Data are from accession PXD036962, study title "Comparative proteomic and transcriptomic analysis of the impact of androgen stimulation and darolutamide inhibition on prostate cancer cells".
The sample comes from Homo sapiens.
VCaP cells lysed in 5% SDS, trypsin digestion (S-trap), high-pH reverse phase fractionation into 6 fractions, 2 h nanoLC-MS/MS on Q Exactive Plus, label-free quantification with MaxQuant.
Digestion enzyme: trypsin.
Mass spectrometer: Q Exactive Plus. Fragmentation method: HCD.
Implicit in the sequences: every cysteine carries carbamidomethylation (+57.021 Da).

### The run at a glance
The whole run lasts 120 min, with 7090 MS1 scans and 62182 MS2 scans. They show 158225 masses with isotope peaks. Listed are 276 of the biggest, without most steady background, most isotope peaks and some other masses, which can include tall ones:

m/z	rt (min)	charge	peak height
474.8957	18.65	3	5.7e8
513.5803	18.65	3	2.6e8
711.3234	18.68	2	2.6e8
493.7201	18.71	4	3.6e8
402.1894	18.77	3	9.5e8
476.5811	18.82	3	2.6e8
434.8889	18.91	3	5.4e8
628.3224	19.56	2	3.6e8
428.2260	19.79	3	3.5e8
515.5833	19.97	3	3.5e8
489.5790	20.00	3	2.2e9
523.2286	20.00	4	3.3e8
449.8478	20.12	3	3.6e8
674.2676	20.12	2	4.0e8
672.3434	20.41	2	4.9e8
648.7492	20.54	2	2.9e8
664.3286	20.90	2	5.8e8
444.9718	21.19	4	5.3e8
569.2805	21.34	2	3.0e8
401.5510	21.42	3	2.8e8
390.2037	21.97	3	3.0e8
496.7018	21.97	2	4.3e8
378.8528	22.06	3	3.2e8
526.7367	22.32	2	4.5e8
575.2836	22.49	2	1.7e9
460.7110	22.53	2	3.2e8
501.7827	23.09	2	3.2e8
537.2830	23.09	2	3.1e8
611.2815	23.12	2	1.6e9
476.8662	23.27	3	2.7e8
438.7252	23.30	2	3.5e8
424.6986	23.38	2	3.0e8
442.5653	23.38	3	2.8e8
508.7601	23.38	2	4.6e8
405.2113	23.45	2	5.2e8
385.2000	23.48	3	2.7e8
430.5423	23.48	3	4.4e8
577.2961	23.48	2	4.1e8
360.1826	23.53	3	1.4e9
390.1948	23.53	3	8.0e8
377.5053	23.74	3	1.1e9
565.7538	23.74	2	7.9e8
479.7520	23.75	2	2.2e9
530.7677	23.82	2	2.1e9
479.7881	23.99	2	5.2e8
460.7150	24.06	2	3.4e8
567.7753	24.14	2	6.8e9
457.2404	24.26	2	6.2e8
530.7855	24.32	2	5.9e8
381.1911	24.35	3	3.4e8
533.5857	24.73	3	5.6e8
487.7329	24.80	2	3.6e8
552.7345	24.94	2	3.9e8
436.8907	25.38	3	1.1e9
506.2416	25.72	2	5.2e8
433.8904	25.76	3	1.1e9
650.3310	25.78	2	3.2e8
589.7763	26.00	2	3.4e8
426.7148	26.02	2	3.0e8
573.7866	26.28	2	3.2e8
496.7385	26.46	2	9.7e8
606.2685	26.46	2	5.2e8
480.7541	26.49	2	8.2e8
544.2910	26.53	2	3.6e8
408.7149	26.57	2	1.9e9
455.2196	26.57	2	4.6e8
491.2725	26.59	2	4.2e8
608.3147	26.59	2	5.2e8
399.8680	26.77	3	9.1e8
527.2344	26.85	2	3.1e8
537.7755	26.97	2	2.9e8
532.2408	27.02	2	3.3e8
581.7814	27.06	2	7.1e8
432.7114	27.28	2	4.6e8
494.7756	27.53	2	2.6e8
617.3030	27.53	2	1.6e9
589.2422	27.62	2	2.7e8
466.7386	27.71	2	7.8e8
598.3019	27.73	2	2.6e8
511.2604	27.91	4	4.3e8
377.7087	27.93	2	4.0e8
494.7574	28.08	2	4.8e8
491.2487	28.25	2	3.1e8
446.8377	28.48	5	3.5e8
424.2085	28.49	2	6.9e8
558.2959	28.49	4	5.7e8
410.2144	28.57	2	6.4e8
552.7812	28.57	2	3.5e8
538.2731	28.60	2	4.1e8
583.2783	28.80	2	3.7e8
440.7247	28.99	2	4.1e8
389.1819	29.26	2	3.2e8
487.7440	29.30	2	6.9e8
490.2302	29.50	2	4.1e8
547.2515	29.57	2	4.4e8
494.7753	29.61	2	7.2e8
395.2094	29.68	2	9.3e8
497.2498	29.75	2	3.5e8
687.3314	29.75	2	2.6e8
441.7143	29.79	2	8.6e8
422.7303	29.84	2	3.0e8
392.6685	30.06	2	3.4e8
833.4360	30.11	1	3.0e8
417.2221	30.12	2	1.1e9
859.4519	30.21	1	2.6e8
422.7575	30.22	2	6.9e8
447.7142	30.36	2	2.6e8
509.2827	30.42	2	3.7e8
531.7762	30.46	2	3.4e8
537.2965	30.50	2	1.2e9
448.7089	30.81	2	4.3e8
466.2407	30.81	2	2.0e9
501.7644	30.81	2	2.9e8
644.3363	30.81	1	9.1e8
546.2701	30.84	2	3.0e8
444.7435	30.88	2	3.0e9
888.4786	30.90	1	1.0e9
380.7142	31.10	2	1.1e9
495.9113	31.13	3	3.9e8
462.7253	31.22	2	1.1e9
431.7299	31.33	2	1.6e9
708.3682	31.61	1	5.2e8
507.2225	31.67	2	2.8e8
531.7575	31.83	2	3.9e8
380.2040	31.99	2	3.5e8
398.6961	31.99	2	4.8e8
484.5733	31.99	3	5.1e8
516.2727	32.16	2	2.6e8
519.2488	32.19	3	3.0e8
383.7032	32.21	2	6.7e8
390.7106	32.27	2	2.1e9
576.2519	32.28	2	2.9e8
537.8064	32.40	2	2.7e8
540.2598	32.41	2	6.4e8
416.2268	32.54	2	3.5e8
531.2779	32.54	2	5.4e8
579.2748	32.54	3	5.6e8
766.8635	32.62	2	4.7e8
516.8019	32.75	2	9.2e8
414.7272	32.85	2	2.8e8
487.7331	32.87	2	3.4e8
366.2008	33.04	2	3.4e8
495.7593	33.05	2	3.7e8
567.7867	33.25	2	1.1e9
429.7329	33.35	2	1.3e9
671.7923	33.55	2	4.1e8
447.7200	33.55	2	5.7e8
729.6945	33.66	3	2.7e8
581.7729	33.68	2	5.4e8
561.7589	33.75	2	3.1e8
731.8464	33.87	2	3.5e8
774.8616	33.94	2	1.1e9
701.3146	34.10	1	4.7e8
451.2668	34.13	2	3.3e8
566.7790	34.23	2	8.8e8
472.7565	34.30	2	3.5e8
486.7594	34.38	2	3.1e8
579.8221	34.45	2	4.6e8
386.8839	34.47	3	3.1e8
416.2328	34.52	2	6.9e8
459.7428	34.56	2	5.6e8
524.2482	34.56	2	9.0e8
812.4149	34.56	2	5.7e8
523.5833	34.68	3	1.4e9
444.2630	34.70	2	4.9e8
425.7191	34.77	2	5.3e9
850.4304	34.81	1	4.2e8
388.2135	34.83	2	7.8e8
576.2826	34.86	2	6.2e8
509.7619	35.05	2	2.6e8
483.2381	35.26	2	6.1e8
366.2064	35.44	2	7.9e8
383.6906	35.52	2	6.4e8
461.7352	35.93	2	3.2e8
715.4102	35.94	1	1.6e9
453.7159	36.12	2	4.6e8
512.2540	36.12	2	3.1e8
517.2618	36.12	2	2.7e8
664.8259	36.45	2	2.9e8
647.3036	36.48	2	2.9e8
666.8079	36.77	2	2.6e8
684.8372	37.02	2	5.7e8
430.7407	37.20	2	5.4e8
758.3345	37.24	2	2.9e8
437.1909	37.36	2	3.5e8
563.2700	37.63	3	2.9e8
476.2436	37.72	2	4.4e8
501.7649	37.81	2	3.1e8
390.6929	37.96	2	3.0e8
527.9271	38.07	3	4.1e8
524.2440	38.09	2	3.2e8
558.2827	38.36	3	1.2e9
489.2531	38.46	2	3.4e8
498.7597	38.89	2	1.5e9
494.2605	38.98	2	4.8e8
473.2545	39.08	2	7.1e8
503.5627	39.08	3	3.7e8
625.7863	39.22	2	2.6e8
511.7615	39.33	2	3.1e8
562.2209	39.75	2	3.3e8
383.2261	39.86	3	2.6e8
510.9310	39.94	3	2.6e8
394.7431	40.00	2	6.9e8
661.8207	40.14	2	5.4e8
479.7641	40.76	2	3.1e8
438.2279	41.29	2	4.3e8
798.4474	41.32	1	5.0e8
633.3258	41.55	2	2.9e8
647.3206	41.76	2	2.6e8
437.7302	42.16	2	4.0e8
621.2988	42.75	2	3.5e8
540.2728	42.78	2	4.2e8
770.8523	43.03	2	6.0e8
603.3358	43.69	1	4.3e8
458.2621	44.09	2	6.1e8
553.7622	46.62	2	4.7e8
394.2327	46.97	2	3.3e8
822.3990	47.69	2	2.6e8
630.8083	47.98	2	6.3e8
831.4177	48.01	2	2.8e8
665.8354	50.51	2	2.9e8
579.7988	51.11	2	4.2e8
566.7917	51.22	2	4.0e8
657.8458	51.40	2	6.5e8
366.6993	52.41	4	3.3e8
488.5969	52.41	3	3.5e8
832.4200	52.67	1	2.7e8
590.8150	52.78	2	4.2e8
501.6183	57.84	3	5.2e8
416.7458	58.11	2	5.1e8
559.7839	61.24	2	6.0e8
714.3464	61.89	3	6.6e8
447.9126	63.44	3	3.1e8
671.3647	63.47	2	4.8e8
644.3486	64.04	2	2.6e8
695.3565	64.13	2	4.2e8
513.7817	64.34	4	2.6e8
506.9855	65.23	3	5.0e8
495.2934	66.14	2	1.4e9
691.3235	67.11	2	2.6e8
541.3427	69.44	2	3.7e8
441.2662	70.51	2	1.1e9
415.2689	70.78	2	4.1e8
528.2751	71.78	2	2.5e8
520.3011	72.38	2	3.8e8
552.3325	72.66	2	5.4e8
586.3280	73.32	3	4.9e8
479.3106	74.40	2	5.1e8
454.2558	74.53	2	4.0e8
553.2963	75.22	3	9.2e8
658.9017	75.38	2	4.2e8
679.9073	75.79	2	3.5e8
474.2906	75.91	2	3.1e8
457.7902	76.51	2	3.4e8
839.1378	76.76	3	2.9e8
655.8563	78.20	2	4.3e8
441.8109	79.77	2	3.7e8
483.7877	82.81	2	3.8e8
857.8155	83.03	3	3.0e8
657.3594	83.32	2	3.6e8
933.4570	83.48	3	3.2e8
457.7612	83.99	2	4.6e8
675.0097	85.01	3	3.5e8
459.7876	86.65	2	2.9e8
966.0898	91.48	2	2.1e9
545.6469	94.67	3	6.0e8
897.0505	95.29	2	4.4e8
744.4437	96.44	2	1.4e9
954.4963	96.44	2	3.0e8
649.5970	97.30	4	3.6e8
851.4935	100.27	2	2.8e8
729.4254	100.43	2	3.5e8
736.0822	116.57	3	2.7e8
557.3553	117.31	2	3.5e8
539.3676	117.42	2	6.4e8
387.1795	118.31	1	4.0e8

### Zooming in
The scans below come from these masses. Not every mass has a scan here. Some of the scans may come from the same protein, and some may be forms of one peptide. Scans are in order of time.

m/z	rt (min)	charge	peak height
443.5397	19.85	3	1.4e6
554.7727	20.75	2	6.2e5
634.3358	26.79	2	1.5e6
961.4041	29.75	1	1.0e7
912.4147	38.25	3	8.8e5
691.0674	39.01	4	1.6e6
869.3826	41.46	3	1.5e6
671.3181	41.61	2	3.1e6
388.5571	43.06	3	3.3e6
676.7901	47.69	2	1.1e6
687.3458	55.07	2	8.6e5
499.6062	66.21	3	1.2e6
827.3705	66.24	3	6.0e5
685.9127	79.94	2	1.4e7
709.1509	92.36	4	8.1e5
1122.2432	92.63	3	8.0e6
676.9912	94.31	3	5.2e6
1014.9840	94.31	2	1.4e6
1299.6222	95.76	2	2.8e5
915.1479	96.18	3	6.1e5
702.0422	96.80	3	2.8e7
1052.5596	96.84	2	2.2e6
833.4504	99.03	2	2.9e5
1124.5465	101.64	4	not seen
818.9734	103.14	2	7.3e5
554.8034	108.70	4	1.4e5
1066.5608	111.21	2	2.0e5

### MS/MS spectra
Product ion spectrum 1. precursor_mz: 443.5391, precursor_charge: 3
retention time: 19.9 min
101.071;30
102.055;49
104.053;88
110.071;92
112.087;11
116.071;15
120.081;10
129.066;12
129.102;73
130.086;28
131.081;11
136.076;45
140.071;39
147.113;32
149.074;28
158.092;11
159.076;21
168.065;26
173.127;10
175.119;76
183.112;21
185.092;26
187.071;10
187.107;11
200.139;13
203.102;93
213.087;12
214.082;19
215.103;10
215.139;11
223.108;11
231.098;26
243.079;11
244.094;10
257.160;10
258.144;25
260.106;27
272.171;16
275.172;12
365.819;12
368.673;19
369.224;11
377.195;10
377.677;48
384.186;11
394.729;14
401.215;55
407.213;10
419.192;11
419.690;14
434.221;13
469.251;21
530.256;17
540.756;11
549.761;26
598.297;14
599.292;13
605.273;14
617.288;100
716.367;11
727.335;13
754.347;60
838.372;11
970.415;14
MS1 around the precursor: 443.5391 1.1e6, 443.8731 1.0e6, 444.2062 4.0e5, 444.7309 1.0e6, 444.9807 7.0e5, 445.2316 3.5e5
Assignments:
102.055 imm(E)
110.071 imm(H)
112.087 imm(R-NH3)
158.092 y1-NH3+
159.076 int(EG-CO)
175.119 y1+
187.071 int(EG)
203.102 a2+
213.087 b2-H2O+
231.098 b2+
368.673 y6-H2O++
377.677 y6++
384.186 y3-NH3+
401.215 y3+
434.221 y7++
530.256 y4+
540.756 y10-H2O++
549.761 y10++
605.273 y11-H2O++
617.288 y5+
754.347 y6+
Candidate: TEGSSLHSEPER 0.99
Source protein: Inositol-trisphosphate 3-kinase C (ITPKC, Q96DU7)

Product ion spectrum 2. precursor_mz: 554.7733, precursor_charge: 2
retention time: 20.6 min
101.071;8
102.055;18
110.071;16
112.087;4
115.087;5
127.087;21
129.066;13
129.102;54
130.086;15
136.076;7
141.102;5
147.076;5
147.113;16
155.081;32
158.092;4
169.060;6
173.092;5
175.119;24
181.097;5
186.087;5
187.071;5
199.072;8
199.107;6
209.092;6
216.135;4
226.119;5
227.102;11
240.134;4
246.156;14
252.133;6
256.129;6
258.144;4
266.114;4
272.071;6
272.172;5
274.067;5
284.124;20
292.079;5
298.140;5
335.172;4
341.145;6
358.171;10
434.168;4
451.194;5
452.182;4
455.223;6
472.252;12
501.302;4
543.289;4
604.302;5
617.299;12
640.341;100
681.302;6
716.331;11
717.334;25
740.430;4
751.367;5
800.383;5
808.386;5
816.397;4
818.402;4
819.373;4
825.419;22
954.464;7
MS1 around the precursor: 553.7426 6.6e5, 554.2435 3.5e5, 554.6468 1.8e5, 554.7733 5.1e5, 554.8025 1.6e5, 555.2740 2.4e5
Assignments:
101.071 imm(Q)
102.055 imm(E)
112.087 imm(R-NH3)
127.087 a2+
155.081 b2+
158.092 y1-NH3+
169.060 int(EG-H2O)
175.119 y1+
186.087 int(GQ)
187.071 int(EG)
199.107 int(PE-CO)
209.092 int(PE-H2O)
226.119 int(QP)
227.102 int(PE)
246.156 y2+
256.129 a3+
266.114 b3-H2O+
284.124 b3+
298.140 int(APE)
341.145 b4+
358.171 y3-NH3+
451.194 b5-H2O+
452.182 b5-NH3+
455.223 y4-NH3+
472.252 y4+
543.289 y5+
640.341 y6+
716.331 b8-H2O+
751.367 y7-NH3+
825.419 y8+
954.464 y9+
Candidate: GPEGQPAPEAR 0.99
Source protein: Cyclin-Q (CCNQ, Q8N1B3)

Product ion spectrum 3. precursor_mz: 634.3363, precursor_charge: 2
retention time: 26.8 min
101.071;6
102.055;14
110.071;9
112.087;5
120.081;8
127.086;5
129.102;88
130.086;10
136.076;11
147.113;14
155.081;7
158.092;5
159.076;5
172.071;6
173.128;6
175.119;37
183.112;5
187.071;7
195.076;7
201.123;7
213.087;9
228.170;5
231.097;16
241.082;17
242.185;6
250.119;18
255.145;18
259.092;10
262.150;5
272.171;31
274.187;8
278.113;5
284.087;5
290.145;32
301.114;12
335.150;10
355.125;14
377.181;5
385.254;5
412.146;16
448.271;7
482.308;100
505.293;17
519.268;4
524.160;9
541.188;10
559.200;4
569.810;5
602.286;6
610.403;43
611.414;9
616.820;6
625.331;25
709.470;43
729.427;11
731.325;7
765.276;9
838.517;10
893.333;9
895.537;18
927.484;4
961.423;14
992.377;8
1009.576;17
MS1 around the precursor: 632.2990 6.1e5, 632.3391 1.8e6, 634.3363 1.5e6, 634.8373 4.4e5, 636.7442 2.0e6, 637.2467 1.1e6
Assignments:
102.055 a1+
112.087 imm(R-NH3)
158.092 y1-NH3+
159.076 int(GE-CO)
172.071 int(NG)
175.119 y1+
187.071 int(GE)
228.170 int(VK)
231.097 a2+
241.082 b2-H2O+
255.145 y2-NH3+
259.092 b2+
272.171 y2+
301.114 int(ENG)
355.125 b3-H2O+
385.254 y3+
412.146 b4-H2O+
448.271 y8++
482.308 y4+
505.293 y9++
541.188 b5-H2O+
559.200 b5+
569.810 y10++
610.403 y5+
625.331 precursor-H2O++
709.470 y6+
838.517 y7+
895.537 y8+
1009.576 y9+
Candidate: EENGEVKPLPR 0.99
Source protein: Lysine-specific demethylase RSBN1L (RSBN1L, Q6PCB5)

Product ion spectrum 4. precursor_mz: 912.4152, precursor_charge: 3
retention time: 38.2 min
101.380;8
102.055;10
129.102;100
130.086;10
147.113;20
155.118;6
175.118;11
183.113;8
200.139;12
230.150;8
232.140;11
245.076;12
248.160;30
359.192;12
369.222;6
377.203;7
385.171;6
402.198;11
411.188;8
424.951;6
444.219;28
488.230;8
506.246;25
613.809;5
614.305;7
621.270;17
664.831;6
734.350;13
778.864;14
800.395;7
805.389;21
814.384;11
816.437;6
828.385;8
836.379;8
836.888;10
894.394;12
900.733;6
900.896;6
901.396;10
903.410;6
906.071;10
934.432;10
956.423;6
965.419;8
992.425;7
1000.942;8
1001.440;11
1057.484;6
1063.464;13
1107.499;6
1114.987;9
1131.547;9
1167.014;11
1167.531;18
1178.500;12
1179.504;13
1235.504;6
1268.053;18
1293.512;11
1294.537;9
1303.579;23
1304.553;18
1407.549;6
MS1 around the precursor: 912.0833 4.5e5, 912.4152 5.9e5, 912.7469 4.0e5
Assignments:
102.055 imm(E)
129.102 y1-H2O+
130.086 y1-NH3+
147.113 y1+
183.113 b2-NH3+
200.139 b2+
230.150 y2-H2O+
245.076 int(DE)
248.160 y2+
359.192 y3-H2O+
377.203 y3+
385.171 b4-NH3+
402.198 b4+
488.230 y4-H2O+
506.246 y4+
613.809 b12++
621.270 y5+
734.350 y6+
778.864 b15++
800.395 b8+
805.389 y7+
836.379 b16++
836.888 b16++ 13C
900.896 b17++
901.396 b17++ 13C
906.071 precursor-H2O+++
934.432 y8+
956.423 b18-H2O++
965.419 b18++
992.425 b19-NH3++
1000.942 b19++
1001.440 b19++ 13C
1057.484 b20++
1063.464 y9+
1114.987 b21++
1167.014 y21++
1178.500 y10+
1179.504 b22++
1235.504 b23-NH3++
1268.053 y23++
1293.512 y11+
1303.579 y24++
1407.549 y12+
Candidate: KASN(+0.98)GNARPETVTNDDEEALDEETK picked at isotope +1 0.90
Source protein: RNA-binding protein 25 (RBM25, P49756)

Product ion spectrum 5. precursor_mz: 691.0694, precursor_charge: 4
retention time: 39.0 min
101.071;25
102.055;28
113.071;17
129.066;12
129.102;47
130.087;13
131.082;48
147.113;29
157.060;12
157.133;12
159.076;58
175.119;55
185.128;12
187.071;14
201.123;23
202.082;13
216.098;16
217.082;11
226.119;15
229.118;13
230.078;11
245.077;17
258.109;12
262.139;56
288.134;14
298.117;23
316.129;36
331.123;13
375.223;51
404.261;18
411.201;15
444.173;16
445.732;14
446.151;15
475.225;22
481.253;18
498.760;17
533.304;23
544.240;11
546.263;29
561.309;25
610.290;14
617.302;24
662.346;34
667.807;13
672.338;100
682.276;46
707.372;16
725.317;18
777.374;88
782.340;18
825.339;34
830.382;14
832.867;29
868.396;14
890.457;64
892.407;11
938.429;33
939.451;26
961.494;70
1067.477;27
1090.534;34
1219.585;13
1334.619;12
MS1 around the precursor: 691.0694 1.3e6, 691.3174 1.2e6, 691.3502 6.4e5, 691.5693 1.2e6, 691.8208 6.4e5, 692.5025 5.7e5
Assignments:
102.055 imm(E)
131.082 a2+
159.076 b2+
175.119 y1+
331.123 int(TND)
404.261 y3+
445.732 y7++
446.151 int(TNDD)
481.253 y8++
533.304 y4+
610.290 y10++
662.346 y5+
667.807 y11++
725.317 y12++
777.374 y6+
782.340 y13++
830.382 y22+++
832.867 y14++
868.396 y23+++
890.457 y7+
961.494 y8+
1090.534 y9+
1219.585 y10+
Candidate: ASNGNARPETVTNDDEEALDEETKR 0.99
Source protein: RNA-binding protein 25 (RBM25, P49756)

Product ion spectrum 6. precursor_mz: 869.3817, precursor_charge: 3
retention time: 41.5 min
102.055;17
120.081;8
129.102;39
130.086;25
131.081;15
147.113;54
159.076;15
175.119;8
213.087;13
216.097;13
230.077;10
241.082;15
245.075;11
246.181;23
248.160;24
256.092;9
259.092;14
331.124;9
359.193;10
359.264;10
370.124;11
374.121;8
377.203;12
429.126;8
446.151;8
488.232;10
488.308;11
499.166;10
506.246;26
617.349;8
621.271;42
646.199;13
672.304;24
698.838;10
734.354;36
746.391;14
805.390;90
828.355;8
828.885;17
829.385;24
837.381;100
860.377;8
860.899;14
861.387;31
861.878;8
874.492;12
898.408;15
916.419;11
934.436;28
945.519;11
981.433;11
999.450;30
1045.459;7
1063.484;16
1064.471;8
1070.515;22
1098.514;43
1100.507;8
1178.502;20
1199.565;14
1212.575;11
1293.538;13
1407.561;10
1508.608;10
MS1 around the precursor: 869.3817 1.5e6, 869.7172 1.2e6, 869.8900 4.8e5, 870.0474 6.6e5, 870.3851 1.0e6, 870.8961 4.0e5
Assignments:
102.055 imm(E)
129.102 y1-H2O+
130.086 y1-NH3+
131.081 a2+
147.113 y1+
159.076 b2+
216.097 int(TN)
230.077 int(ND)
241.082 int(EE-H2O)
245.075 int(DE)
248.160 y2+
256.092 b3-H2O+
259.092 int(EE)
331.124 b4+
359.193 y3-H2O+
374.121 int(DEE)
377.203 y3+
446.151 int(TNDD)
488.232 y4-H2O+
506.246 y4+
621.271 y5+
672.304 b7+
734.354 y6+
805.390 y7+
898.408 b9+
916.419 y8-H2O+
934.436 y8+
981.433 b10-H2O+
999.450 b10+
1045.459 y9-H2O+
1063.484 y9+
1070.515 a11+
1098.514 b11+
1178.502 y10+
1199.565 b12+
1293.538 y11+
1407.561 y12+
1508.608 y13+
Candidate: ASN(+0.98)GNARPETVTNDDEEALDEETK 0.98
Source protein: RNA-binding protein 25 (RBM25, P49756)

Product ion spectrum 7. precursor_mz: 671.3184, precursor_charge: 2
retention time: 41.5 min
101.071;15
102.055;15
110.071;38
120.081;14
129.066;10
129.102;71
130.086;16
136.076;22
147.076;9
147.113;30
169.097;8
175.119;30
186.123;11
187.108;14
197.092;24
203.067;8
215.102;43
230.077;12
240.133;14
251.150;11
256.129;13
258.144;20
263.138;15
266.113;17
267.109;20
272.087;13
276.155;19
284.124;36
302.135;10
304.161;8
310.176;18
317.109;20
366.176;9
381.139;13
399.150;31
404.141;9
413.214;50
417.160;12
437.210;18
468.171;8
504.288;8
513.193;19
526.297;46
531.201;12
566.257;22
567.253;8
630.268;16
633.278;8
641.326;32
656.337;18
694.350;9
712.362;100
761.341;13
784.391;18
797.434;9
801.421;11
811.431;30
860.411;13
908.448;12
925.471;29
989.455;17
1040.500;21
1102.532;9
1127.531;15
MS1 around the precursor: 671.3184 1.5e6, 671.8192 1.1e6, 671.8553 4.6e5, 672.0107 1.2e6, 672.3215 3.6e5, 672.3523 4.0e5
Assignments:
102.055 imm(E)
110.071 imm(H)
129.102 y1-H2O+
130.086 y1-NH3+
147.113 y1+
187.108 a2+
197.092 b2-H2O+
203.067 int(SD)
215.102 b2+
230.077 int(DN)
251.150 int(LH)
258.144 y2-H2O+
267.109 int(HE)
276.155 y2+
284.124 b3-H2O+
302.135 b3+
317.109 int(SDN)
366.176 int(DLH)
399.150 b4-H2O+
404.141 int(SSDN)
413.214 y3+
417.160 b4+
513.193 b5-H2O+
526.297 y4+
531.201 b5+
630.268 b6+
641.326 y5+
694.350 y6-H2O+
712.362 y6+
811.431 y7+
908.448 y8-NH3+
925.471 y8+
1040.500 y9+
1127.531 y10+
Candidate: (+27.99)-VSSDNVADLHEK 0.90
Source protein: Proteasome subunit beta type-5 (PSMB5, P28074)

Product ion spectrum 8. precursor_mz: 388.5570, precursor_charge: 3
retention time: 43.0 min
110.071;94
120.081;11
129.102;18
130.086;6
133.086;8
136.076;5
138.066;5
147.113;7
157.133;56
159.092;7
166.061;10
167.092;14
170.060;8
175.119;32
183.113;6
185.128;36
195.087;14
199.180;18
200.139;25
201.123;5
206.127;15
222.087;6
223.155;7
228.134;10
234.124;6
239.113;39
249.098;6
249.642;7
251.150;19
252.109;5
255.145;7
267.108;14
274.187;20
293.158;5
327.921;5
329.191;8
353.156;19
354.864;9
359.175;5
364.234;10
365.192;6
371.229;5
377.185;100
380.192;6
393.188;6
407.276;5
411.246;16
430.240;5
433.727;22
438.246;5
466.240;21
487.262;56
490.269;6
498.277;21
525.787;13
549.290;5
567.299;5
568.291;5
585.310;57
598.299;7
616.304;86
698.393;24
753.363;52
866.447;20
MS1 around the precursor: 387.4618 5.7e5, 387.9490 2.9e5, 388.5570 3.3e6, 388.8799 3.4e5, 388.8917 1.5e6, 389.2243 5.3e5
Assignments:
110.071 imm(H)
157.133 a2+
175.119 y1+
185.128 b2+
223.155 int(LH-CO)
239.113 int(HE-CO)
249.098 int(HE-H2O)
251.150 int(LH)
255.145 y2-NH3+
267.108 int(HE)
329.191 y3+
364.234 int(LLH)
377.185 y7++
380.192 int(LHE)
430.240 y4+
433.727 y8++
487.262 y5+
490.269 y9++
525.787 y10++
598.299 y6-H2O+
616.304 y6+
753.363 y7+
866.447 y8+
Candidate: LALLHEGTGPR 0.99
Source protein: Structural maintenance of chromosomes protein 3 (SMC3, Q9UQE7)

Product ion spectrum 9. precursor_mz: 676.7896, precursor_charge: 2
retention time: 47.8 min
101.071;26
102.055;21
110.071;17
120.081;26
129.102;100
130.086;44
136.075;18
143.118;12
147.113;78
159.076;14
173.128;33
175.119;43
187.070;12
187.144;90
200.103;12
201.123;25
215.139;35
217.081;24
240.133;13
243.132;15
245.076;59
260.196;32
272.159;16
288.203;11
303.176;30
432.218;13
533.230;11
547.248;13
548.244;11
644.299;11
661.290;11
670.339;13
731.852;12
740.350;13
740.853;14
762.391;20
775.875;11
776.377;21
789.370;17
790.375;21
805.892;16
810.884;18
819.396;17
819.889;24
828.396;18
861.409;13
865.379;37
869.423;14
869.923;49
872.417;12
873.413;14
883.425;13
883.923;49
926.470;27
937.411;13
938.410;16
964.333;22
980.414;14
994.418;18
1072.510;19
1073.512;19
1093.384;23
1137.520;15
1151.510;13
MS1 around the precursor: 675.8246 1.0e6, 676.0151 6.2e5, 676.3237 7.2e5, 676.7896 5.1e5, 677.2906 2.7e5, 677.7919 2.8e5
Assignments:
101.071 imm(Q)
102.055 imm(E)
120.081 imm(F)
175.119 y1+
217.081 a2+
245.076 b2+
303.176 y3+
533.230 y5+
661.290 y6+
865.379 y8+
994.418 y9+
Candidate: DELEGFQDDAGR picked at isotope +1 0.99
Source protein: FH1/FH2 domain-containing protein 3 (FHOD3, Q2V2M9)

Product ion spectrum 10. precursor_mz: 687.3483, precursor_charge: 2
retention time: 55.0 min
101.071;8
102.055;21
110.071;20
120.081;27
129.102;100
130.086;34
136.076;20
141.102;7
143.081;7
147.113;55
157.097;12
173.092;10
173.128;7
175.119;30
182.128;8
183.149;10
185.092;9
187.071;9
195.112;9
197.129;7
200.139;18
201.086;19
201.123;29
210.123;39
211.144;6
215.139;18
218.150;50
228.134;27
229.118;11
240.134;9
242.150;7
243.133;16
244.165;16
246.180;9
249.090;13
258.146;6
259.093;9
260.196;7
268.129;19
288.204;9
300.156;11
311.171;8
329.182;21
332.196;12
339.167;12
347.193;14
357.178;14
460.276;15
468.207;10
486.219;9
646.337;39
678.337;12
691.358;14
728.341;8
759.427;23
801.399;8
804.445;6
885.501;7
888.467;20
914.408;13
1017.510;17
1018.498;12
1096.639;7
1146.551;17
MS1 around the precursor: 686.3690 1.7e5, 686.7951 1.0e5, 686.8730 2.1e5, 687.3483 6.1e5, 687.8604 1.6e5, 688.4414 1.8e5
Assignments:
102.055 imm(E)
129.102 a1+
130.086 y1-NH3+
147.113 y1+
157.097 b1+
173.092 int(AE-CO)
187.071 int(GE)
200.139 a2+
201.086 int(AE)
201.123 y2-NH3+
210.123 b2-H2O+
215.139 int(EL-CO)
218.150 y2+
228.134 b2+
243.133 int(EL)
259.093 int(EE)
300.156 int(ELG)
329.182 a3+
339.167 b3-H2O+
347.193 y3+
357.178 b3+
460.276 y4+
468.207 b4-H2O+
486.219 b4+
646.337 y6+
678.337 precursor-H2O++
728.341 b6+
759.427 y7+
888.467 y8+
914.408 b8+
1017.510 y9+
1146.551 y10+
Candidate: (+27.99)-KAEEELGELEAK 0.90
Source protein: Structural maintenance of chromosomes protein 3 (SMC3, Q9UQE7)

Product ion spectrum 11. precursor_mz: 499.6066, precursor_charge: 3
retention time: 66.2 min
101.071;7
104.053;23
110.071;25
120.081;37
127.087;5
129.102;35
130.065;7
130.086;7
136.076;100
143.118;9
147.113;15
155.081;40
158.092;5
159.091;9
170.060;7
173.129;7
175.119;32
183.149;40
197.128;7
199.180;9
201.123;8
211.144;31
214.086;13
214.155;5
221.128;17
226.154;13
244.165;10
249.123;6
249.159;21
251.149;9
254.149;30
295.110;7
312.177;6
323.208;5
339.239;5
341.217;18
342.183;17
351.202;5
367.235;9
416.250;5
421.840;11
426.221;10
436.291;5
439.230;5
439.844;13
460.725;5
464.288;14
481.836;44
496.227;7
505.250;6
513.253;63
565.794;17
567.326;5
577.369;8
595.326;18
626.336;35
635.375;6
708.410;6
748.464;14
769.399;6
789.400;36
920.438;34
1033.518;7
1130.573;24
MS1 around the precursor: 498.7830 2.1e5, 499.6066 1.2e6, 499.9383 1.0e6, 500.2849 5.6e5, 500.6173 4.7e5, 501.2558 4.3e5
Assignments:
104.053 imm(M)
110.071 imm(H)
127.087 int(PG-CO)
136.076 imm(Y)
155.081 int(PG)
158.092 y1-NH3+
173.129 int(IS-CO)
175.119 y1+
183.149 a2+
197.128 int(VP)
201.123 int(IS)
211.144 b2+
254.149 int(PGV)
295.110 int(MY)
312.177 y2+
339.239 a4+
342.183 int(PIM)
351.202 int(PGVP)
367.235 b4+
426.221 y3+
436.291 a5+
460.725 y7++
464.288 b5+
496.227 y4-NH3+
505.250 int(PIMY)
513.253 y4+
565.794 y9++
577.369 b6+
595.326 int(PGVPIM)
626.336 y5+
708.410 b7+
789.400 y6+
920.438 y7+
1033.518 y8+
1130.573 y9+
Candidate: IPGVPIMYISNHR 0.99
Source protein: rRNA-processing protein FCF1 homolog (FCF1, Q9Y324)

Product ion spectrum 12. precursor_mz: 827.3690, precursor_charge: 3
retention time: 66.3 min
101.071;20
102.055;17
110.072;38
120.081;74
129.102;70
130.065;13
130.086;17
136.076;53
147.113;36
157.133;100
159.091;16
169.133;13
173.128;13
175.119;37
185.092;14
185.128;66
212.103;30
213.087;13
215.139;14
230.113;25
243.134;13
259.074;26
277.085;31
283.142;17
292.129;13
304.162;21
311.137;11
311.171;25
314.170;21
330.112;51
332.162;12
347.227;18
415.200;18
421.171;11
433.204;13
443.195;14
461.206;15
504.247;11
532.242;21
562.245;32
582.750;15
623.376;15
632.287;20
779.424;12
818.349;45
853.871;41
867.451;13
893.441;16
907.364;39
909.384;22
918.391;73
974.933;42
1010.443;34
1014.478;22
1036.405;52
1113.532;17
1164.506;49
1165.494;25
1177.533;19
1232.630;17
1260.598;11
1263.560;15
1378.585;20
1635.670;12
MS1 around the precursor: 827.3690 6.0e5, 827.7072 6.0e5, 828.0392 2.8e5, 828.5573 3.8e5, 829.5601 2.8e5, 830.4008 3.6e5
Assignments:
102.055 imm(E)
157.133 a2+
175.119 y1+
185.128 b2+
215.139 int(LE-CO)
243.134 int(LE)
259.074 int(EM(+15.99)-H2O)
277.085 int(EM(+15.99))
304.162 y2+
314.170 b3+
332.162 int(M(+15.99)AI)
433.204 y3+
443.195 b4-H2O+
461.206 b4+
504.247 a5+
532.242 b5+
562.245 y4+
582.750 y9++
632.287 y10++
818.349 y14++
853.871 y15++
907.364 y7+
909.384 y16-H2O++
918.391 y16++
974.933 y17++
1010.443 y18++
1036.405 y8+
1164.506 y9+
1263.560 y10+
1378.585 y11+
Candidate: ALEM(+15.99)AIEAGAEDVKETEDEEER 0.99
Source protein: Translational activator of cytochrome c oxidase 1 (TACO1, Q9BSH4)

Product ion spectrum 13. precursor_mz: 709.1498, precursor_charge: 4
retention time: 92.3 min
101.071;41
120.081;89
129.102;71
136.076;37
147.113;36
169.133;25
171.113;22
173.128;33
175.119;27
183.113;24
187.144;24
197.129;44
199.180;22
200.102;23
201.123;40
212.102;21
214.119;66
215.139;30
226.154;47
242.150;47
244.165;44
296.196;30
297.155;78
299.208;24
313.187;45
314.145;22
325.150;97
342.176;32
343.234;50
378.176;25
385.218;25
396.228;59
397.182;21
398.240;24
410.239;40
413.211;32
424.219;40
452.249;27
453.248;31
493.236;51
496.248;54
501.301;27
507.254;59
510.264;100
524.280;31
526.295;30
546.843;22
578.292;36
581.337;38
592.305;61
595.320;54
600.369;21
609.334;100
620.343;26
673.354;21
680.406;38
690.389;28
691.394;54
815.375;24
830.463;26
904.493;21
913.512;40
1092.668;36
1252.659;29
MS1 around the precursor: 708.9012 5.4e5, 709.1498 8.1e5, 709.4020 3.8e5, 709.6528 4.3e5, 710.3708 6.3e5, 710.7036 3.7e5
Assignments:
101.071 imm(Q)
129.102 y1-H2O+
147.113 y1+
242.150 y5-H2O++
343.234 y3+
410.239 b4-NH3+
501.301 y5+
600.369 y6+
830.463 y8+
913.512 b8+
1252.659 y12+
Candidate: KLQGIMELIESIPKPEPVTEVSAPVK picked at isotope +1 0.90
Source protein: Intermembrane lipid transfer protein VPS13A (VPS13A, Q96RL7)

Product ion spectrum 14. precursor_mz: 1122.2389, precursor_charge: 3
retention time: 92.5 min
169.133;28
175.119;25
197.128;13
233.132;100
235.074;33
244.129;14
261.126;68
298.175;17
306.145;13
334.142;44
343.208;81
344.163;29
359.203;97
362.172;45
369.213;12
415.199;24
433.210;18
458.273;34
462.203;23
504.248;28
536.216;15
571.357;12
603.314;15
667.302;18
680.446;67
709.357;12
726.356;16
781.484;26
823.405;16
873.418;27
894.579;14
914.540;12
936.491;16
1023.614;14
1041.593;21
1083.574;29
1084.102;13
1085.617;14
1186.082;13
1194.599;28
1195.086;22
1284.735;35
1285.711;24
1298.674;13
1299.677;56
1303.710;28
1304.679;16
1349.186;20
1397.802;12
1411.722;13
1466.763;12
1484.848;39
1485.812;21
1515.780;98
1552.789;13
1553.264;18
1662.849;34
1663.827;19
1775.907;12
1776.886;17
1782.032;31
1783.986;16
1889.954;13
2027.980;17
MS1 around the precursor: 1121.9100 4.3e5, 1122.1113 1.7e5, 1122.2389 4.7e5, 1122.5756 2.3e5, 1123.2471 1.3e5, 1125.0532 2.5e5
Assignments:
175.119 y1+
197.128 b2-CH4SO+
233.132 a2+
244.129 int(TAA)
261.126 b2+
298.175 b3-CH4SO+
306.145 int(AAY)
344.163 b3-H2O+
359.203 y3+
362.172 b3+
369.213 b4-CH4SO+
415.199 b4-H2O+
433.210 b4+
458.273 y4+
504.248 b5+
571.357 y5+
603.314 b6-CH4SO+
667.302 b6+
726.356 int(PTYHNL)
823.405 y15-NH3++
936.491 y17-H2O++
1085.617 y10+
1186.082 y21-NH3++
1194.599 y21++
1285.711 y12-H2O+
1299.677 y23++
1303.710 y12+
1349.186 y24++
1515.780 y14+
1662.849 y15+
1775.907 y16+
1889.954 y17+
Candidate: M(+15.99)ITAAYVPLPTYHNLFPDSMTATQLLVPSR picked at isotope +1 0.55 / other 0.45
Source protein: RNA-binding protein 39 (RBM39, Q14498), if the peptide is right

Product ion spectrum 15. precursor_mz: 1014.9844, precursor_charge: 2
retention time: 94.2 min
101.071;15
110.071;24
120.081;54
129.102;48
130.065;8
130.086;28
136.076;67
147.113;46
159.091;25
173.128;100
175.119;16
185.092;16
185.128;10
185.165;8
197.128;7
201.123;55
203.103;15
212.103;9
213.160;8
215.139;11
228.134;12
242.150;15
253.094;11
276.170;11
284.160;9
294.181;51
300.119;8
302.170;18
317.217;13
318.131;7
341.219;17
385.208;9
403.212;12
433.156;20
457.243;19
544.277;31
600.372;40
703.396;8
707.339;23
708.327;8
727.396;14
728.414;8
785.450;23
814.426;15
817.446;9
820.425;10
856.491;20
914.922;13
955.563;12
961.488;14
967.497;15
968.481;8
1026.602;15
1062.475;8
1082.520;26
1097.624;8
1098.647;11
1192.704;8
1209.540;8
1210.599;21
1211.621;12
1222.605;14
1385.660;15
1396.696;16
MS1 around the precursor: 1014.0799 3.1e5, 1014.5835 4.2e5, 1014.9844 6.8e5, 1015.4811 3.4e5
Assignments:
120.081 imm(F)
129.102 y1-H2O+
130.086 y1-NH3+
136.076 imm(Y)
147.113 y1+
159.091 imm(W)
173.128 a2+
185.092 int(TT-H2O)
197.128 int(IT-H2O)
201.123 b2+
203.103 int(TT)
215.139 int(IT)
276.170 y2-H2O+
284.160 b3-H2O+
294.181 y2+
300.119 int(TTD-H2O)
302.170 b3+
318.131 int(TTD)
385.208 b4-H2O+
403.212 b4+
433.156 int(TTDD)
457.243 y3+
544.277 y4+
707.339 y5+
820.425 y6+
914.922 y14++
967.497 y7+
1062.475 b9+
1082.520 y8+
1209.540 b10+
1210.599 y9+
1396.696 y10+
Candidate: SITTDDWKDFLYSYFK 0.99
Source protein: Leukotriene A-4 hydrolase (LTA4H, P09960)
Probably mixed in: LVQIEYALAAVAGGAPSVGIK, charge 2, m/z 1014.08; its peaks: b2+ 213.160, y3+ 317.217, b3+ 341.219, y6+ 600.372, y9+ 785.450, b7+ 817.446, y10+ 856.491, y13+ 1097.624

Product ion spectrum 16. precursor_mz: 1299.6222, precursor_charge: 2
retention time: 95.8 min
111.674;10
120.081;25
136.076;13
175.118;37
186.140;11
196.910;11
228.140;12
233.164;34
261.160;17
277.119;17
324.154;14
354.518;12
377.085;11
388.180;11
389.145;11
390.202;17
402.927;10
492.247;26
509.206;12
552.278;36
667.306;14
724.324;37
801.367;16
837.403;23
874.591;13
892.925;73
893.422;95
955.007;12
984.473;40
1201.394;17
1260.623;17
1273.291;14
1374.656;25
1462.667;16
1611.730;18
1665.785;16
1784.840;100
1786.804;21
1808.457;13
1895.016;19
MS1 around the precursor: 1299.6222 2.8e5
Assignments:
120.081 imm(F)
136.076 imm(Y)
175.118 y1+
233.164 a2+
261.160 b2+
277.119 int(FE)
324.154 int(PPE)
390.202 b3+
552.278 y4+
667.306 b6+
724.324 y6+
837.403 y7+
892.925 y15++
893.422 b8-H2O+
984.473 y8+
1260.623 y10+
1374.656 y11+
1784.840 y15+
Candidate: LFEYGGFPPESNYLFLGDYVDR 0.90
Source protein: Serine/threonine-protein phosphatase PP1-alpha catalytic subunit (PPP1CA, P62136) (or a close relative)

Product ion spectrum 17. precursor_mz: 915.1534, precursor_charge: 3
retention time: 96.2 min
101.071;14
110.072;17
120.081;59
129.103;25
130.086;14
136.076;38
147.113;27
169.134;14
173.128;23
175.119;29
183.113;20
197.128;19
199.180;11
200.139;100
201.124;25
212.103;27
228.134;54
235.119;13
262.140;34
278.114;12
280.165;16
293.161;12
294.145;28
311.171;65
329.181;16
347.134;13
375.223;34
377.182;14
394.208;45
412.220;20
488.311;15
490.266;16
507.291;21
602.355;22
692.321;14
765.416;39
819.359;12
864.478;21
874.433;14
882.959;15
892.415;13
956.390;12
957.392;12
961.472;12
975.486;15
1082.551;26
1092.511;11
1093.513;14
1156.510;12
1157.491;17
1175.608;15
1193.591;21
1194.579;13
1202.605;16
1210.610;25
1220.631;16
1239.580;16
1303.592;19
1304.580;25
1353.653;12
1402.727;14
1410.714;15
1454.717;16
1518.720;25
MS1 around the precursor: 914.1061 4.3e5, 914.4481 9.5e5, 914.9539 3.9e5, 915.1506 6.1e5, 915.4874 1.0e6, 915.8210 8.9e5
Assignments:
101.071 imm(Q)
110.072 imm(H)
129.103 y1-H2O+
130.086 y1-NH3+
136.076 imm(Y)
147.113 y1+
173.128 int(SL-CO)
183.113 int(SL-H2O)
200.139 a2+
201.124 int(SL)
228.134 b2+
235.119 int(PH)
262.140 y2+
278.114 int(YN)
311.171 b3-H2O+
329.181 b3+
347.134 int(QW(+31.99))
375.223 y3+
377.182 int(VYN)
488.311 y4+
490.266 int(VYNI)
602.355 y5+
765.416 y6+
864.478 y7+
1082.551 y8+
1193.591 y9-NH3+
1202.605 b11-H2O+
1210.610 y9+
1220.631 b11+
1402.727 b13-H2O+
1410.714 y11+
Candidate: NITLPHLESQSLSIQW(+31.99)VYNILDK 0.90
Source protein: m7GpppX diphosphatase (DCPS, Q96C86)

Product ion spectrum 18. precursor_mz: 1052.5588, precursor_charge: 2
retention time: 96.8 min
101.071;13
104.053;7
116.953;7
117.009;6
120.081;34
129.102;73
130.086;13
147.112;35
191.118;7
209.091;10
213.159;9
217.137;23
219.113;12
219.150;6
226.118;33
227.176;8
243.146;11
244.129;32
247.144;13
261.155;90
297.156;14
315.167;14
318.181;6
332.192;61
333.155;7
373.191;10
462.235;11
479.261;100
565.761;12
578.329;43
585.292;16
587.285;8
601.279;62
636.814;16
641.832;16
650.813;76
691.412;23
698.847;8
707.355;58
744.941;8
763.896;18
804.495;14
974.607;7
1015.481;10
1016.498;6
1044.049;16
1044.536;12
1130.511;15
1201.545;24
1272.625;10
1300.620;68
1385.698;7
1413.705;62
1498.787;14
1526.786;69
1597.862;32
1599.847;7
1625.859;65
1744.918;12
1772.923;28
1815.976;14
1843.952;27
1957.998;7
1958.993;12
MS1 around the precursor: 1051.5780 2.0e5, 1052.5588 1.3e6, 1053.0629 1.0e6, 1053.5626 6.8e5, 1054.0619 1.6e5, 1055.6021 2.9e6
Assignments:
101.071 imm(Q)
104.053 imm(M)
120.081 imm(F)
129.102 y1-H2O+
130.086 y1-NH3+
147.112 y1+
191.118 int(FA-CO)
213.159 int(VL)
217.137 a2+
219.113 int(FA)
219.150 int(VF-CO)
227.176 int(LL)
243.146 y2-H2O+
244.129 y2-NH3+
247.144 int(VF)
261.155 y2+
315.167 y3-NH3+
318.181 int(VFA)
332.192 y3+
333.155 int(FAN)
373.191 b3+
462.235 y4-NH3+
479.261 y4+
565.761 b9++
578.329 y5+
601.279 b10++
650.813 b11++
691.412 y6+
698.847 b12-NH3++
707.355 b12++
763.896 b13++
804.495 y7+
974.607 y9+
1015.481 b8+
1044.049 precursor-NH3++
1130.511 b9+
1201.545 b10+
1272.625 a11+
1300.620 b11+
1385.698 a12+
1413.705 b12+
1498.787 a13+
1526.786 b13+
1597.862 a14+
1625.859 b14+
1744.918 a15+
1772.923 b15+
1815.976 a16+
1843.952 b16+
1957.998 b17+
1958.993 b17+ 13C
Candidate: MLQEDELRDAVLLVFANK 0.99
Source protein: ADP-ribosylation factor 5 (ARF5, P84085)

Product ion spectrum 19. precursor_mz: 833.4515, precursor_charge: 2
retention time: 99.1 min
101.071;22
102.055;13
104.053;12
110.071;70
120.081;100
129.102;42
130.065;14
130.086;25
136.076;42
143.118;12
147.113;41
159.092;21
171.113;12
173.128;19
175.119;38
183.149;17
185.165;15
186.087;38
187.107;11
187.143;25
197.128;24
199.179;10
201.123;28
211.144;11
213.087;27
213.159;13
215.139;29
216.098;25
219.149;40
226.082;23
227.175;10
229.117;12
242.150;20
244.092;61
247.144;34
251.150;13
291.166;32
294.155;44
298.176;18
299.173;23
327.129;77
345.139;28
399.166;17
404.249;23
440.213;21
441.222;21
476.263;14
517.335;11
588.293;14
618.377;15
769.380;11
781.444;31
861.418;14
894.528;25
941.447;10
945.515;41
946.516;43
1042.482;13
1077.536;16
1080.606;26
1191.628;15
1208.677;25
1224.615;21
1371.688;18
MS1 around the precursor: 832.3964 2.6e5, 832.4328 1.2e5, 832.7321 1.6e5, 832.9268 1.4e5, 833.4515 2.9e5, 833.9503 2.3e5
Assignments:
101.071 imm(Q)
102.055 imm(E)
129.102 y1-H2O+
130.086 y1-NH3+
136.076 imm(Y)
147.113 y1+
159.092 imm(W)
216.098 a2+
226.082 b2-H2O+
244.092 b2+
291.166 y3+
327.129 b3-H2O+
345.139 b3+
404.249 y4+
440.213 b4-H2O+
517.335 y5+
618.377 y6+
781.444 y7+
894.528 y8+
1080.606 y9+
1191.628 y10-NH3+
Candidate: NETIQWLYTLIGSK 0.99
Source protein: FH1/FH2 domain-containing protein 3 (FHOD3, Q2V2M9)

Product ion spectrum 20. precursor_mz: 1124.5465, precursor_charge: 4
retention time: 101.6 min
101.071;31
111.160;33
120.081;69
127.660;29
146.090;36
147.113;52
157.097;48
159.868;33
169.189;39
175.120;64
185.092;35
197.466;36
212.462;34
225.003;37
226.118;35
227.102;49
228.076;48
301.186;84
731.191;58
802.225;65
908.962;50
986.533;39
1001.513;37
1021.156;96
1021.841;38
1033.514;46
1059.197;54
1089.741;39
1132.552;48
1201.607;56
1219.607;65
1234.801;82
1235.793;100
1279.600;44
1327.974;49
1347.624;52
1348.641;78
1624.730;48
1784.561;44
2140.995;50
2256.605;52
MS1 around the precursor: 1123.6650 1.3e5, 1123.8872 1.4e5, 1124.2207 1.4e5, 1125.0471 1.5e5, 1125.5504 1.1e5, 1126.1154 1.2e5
Assignments: none made
Candidate: unidentified

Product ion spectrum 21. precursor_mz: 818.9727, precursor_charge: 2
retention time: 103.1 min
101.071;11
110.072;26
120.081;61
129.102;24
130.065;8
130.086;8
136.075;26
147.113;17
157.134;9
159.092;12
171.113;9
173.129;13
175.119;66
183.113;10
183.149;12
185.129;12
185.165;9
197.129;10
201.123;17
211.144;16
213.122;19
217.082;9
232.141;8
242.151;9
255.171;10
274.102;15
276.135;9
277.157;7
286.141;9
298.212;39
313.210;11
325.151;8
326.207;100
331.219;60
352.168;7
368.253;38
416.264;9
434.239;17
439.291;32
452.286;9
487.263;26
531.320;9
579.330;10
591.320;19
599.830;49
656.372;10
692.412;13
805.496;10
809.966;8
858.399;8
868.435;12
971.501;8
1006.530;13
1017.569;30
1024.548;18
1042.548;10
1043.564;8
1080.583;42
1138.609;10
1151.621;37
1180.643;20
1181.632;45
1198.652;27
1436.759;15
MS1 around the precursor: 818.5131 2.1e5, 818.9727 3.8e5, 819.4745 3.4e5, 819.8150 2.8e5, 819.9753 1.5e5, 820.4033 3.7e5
Assignments:
101.071 imm(Q)
175.119 y1+
183.149 int(LP-CO)
185.129 a2+
211.144 int(LP)
213.122 b2+
217.082 int(TD)
242.151 int(LQ)
298.212 a3+
313.210 y2-H2O+
326.207 b3+
331.219 y2+
439.291 b4+
452.286 int(PLLQ)
591.320 y10-NH3++
599.830 y10++
656.372 y11++
809.966 precursor-H2O++
858.399 y7-NH3+
1180.643 y10-H2O+
1181.632 y10-NH3+
1198.652 y10+
Candidate: (+27.99)-IALLPLLQAETDRR 0.40 / other 0.60
Source protein: NADH dehydrogenase [ubiquinone] 1 alpha subcomplex subunit 13 (NDUFA13, Q9P0J0), if the peptide is right

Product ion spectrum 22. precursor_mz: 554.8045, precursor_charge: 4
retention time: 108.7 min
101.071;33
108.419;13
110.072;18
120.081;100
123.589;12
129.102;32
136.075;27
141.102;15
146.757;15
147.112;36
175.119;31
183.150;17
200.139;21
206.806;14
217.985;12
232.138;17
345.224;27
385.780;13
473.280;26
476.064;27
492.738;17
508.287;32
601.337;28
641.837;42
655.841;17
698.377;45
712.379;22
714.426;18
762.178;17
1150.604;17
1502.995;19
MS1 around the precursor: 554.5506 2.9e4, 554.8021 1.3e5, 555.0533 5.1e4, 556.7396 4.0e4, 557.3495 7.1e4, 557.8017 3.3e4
Assignments: none made
Candidate: no peptide assigned

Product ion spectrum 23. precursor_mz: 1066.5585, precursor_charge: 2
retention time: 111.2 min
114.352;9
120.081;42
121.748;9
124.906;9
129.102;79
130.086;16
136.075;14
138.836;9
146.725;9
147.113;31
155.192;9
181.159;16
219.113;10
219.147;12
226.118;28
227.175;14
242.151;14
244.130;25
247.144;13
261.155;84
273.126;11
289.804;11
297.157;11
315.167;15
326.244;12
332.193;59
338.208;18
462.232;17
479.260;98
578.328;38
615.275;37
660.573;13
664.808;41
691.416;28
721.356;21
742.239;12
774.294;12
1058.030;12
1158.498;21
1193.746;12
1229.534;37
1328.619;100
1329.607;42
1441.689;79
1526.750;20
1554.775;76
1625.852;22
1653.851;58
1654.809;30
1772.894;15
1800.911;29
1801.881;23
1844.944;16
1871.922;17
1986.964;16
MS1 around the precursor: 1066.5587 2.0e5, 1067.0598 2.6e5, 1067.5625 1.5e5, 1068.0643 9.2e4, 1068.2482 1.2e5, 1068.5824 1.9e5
Assignments:
120.081 imm(F)
129.102 y1-H2O+
130.086 y1-NH3+
147.113 y1+
219.113 int(FA)
219.147 int(VF-CO)
227.175 int(LL)
242.151 int(LQ)
244.130 y2-NH3+
247.144 int(VF)
261.155 y2+
273.126 b2+
315.167 y3-NH3+
326.244 int(VLL)
332.193 y3+
462.232 y4-NH3+
479.260 y4+
578.328 y5+
615.275 b10++
664.808 b11++
691.416 y6+
721.356 b12++
774.294 b6+
1058.030 precursor-NH3++
1158.498 b9+
1229.534 b10+
1328.619 b11+
1441.689 b12+
1554.775 b13+
1625.852 a14+
1653.851 b14+
1800.911 b15+
Candidate: (+27.99)-MLQEDELRDAVLLVFANK 0.40 / other 0.60
Source protein: ADP-ribosylation factor 5 (ARF5, P84085), if the peptide is right

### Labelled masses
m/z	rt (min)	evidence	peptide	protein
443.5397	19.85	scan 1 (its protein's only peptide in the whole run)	TEGSSLHSEPER	ITPKC (rests on one peptide)
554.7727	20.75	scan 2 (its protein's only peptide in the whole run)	GPEGQPAPEAR	CCNQ (rests on one peptide)
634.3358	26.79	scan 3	EENGEVKPLPR	RSBN1L
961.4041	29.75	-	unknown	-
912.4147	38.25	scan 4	KASN(+0.98)GNARPETVTNDDEEALDEETK picked at isotope +1	RBM25
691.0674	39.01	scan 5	ASNGNARPETVTNDDEEALDEETKR	RBM25
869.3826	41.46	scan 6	ASN(+0.98)GNARPETVTNDDEEALDEETK	RBM25
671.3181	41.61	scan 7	(+27.99)-VSSDNVADLHEK	PSMB5
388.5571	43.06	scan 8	LALLHEGTGPR	SMC3
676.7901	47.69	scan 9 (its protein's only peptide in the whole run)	DELEGFQDDAGR picked at isotope +1	FHOD3 (rests on one peptide)
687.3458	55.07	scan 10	(+27.99)-KAEEELGELEAK	SMC3
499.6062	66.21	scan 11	IPGVPIMYISNHR	FCF1
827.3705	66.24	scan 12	ALEM(+15.99)AIEAGAEDVKETEDEEER	TACO1
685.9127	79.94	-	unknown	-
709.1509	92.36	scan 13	KLQGIMELIESIPKPEPVTEVSAPVK picked at isotope +1	VPS13A
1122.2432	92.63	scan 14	M(+15.99)ITAAYVPLPTYHNLFPDSMTATQLLVPSR picked at isotope +1 (uncertain)	RBM39, if the peptide is right
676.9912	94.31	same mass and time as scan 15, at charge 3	SITTDDWKDFLYSYFK	LTA4H
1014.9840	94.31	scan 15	SITTDDWKDFLYSYFK	LTA4H
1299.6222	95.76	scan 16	LFEYGGFPPESNYLFLGDYVDR	PPP1CA (or a close relative)
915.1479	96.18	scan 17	NITLPHLESQSLSIQW(+31.99)VYNILDK	DCPS
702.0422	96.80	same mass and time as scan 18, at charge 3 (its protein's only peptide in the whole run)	MLQEDELRDAVLLVFANK	ARF5 (rests on one peptide)
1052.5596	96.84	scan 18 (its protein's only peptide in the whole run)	MLQEDELRDAVLLVFANK	ARF5 (rests on one peptide)
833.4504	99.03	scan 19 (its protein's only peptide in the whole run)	NETIQWLYTLIGSK	FHOD3 (rests on one peptide)
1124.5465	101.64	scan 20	unknown	-
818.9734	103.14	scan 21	(+27.99)-IALLPLLQAETDRR (only a guess)	NDUFA13, if the peptide is right
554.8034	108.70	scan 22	unknown	-
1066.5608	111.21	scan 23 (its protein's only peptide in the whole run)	(+27.99)-MLQEDELRDAVLLVFANK (only a guess)	ARF5, if the peptide is right (rests on one peptide)

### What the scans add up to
- Scans 4, 5 and 6: 3 peptides of RNA-binding protein 25 (RBM25, P49756). These scans cover residues 177-202 of its 843 residues.
- Scans 8 and 10: 2 peptides of Structural maintenance of chromosomes protein 3 (SMC3, Q9UQE7). These scans cover residues 62-72 and 684-695 of its 1217 residues.
- Scans 9 and 19: 2 peptides of FH1/FH2 domain-containing protein 3 (FHOD3, Q2V2M9). These scans cover residues 81-92 and 189-202 of its 1422 residues.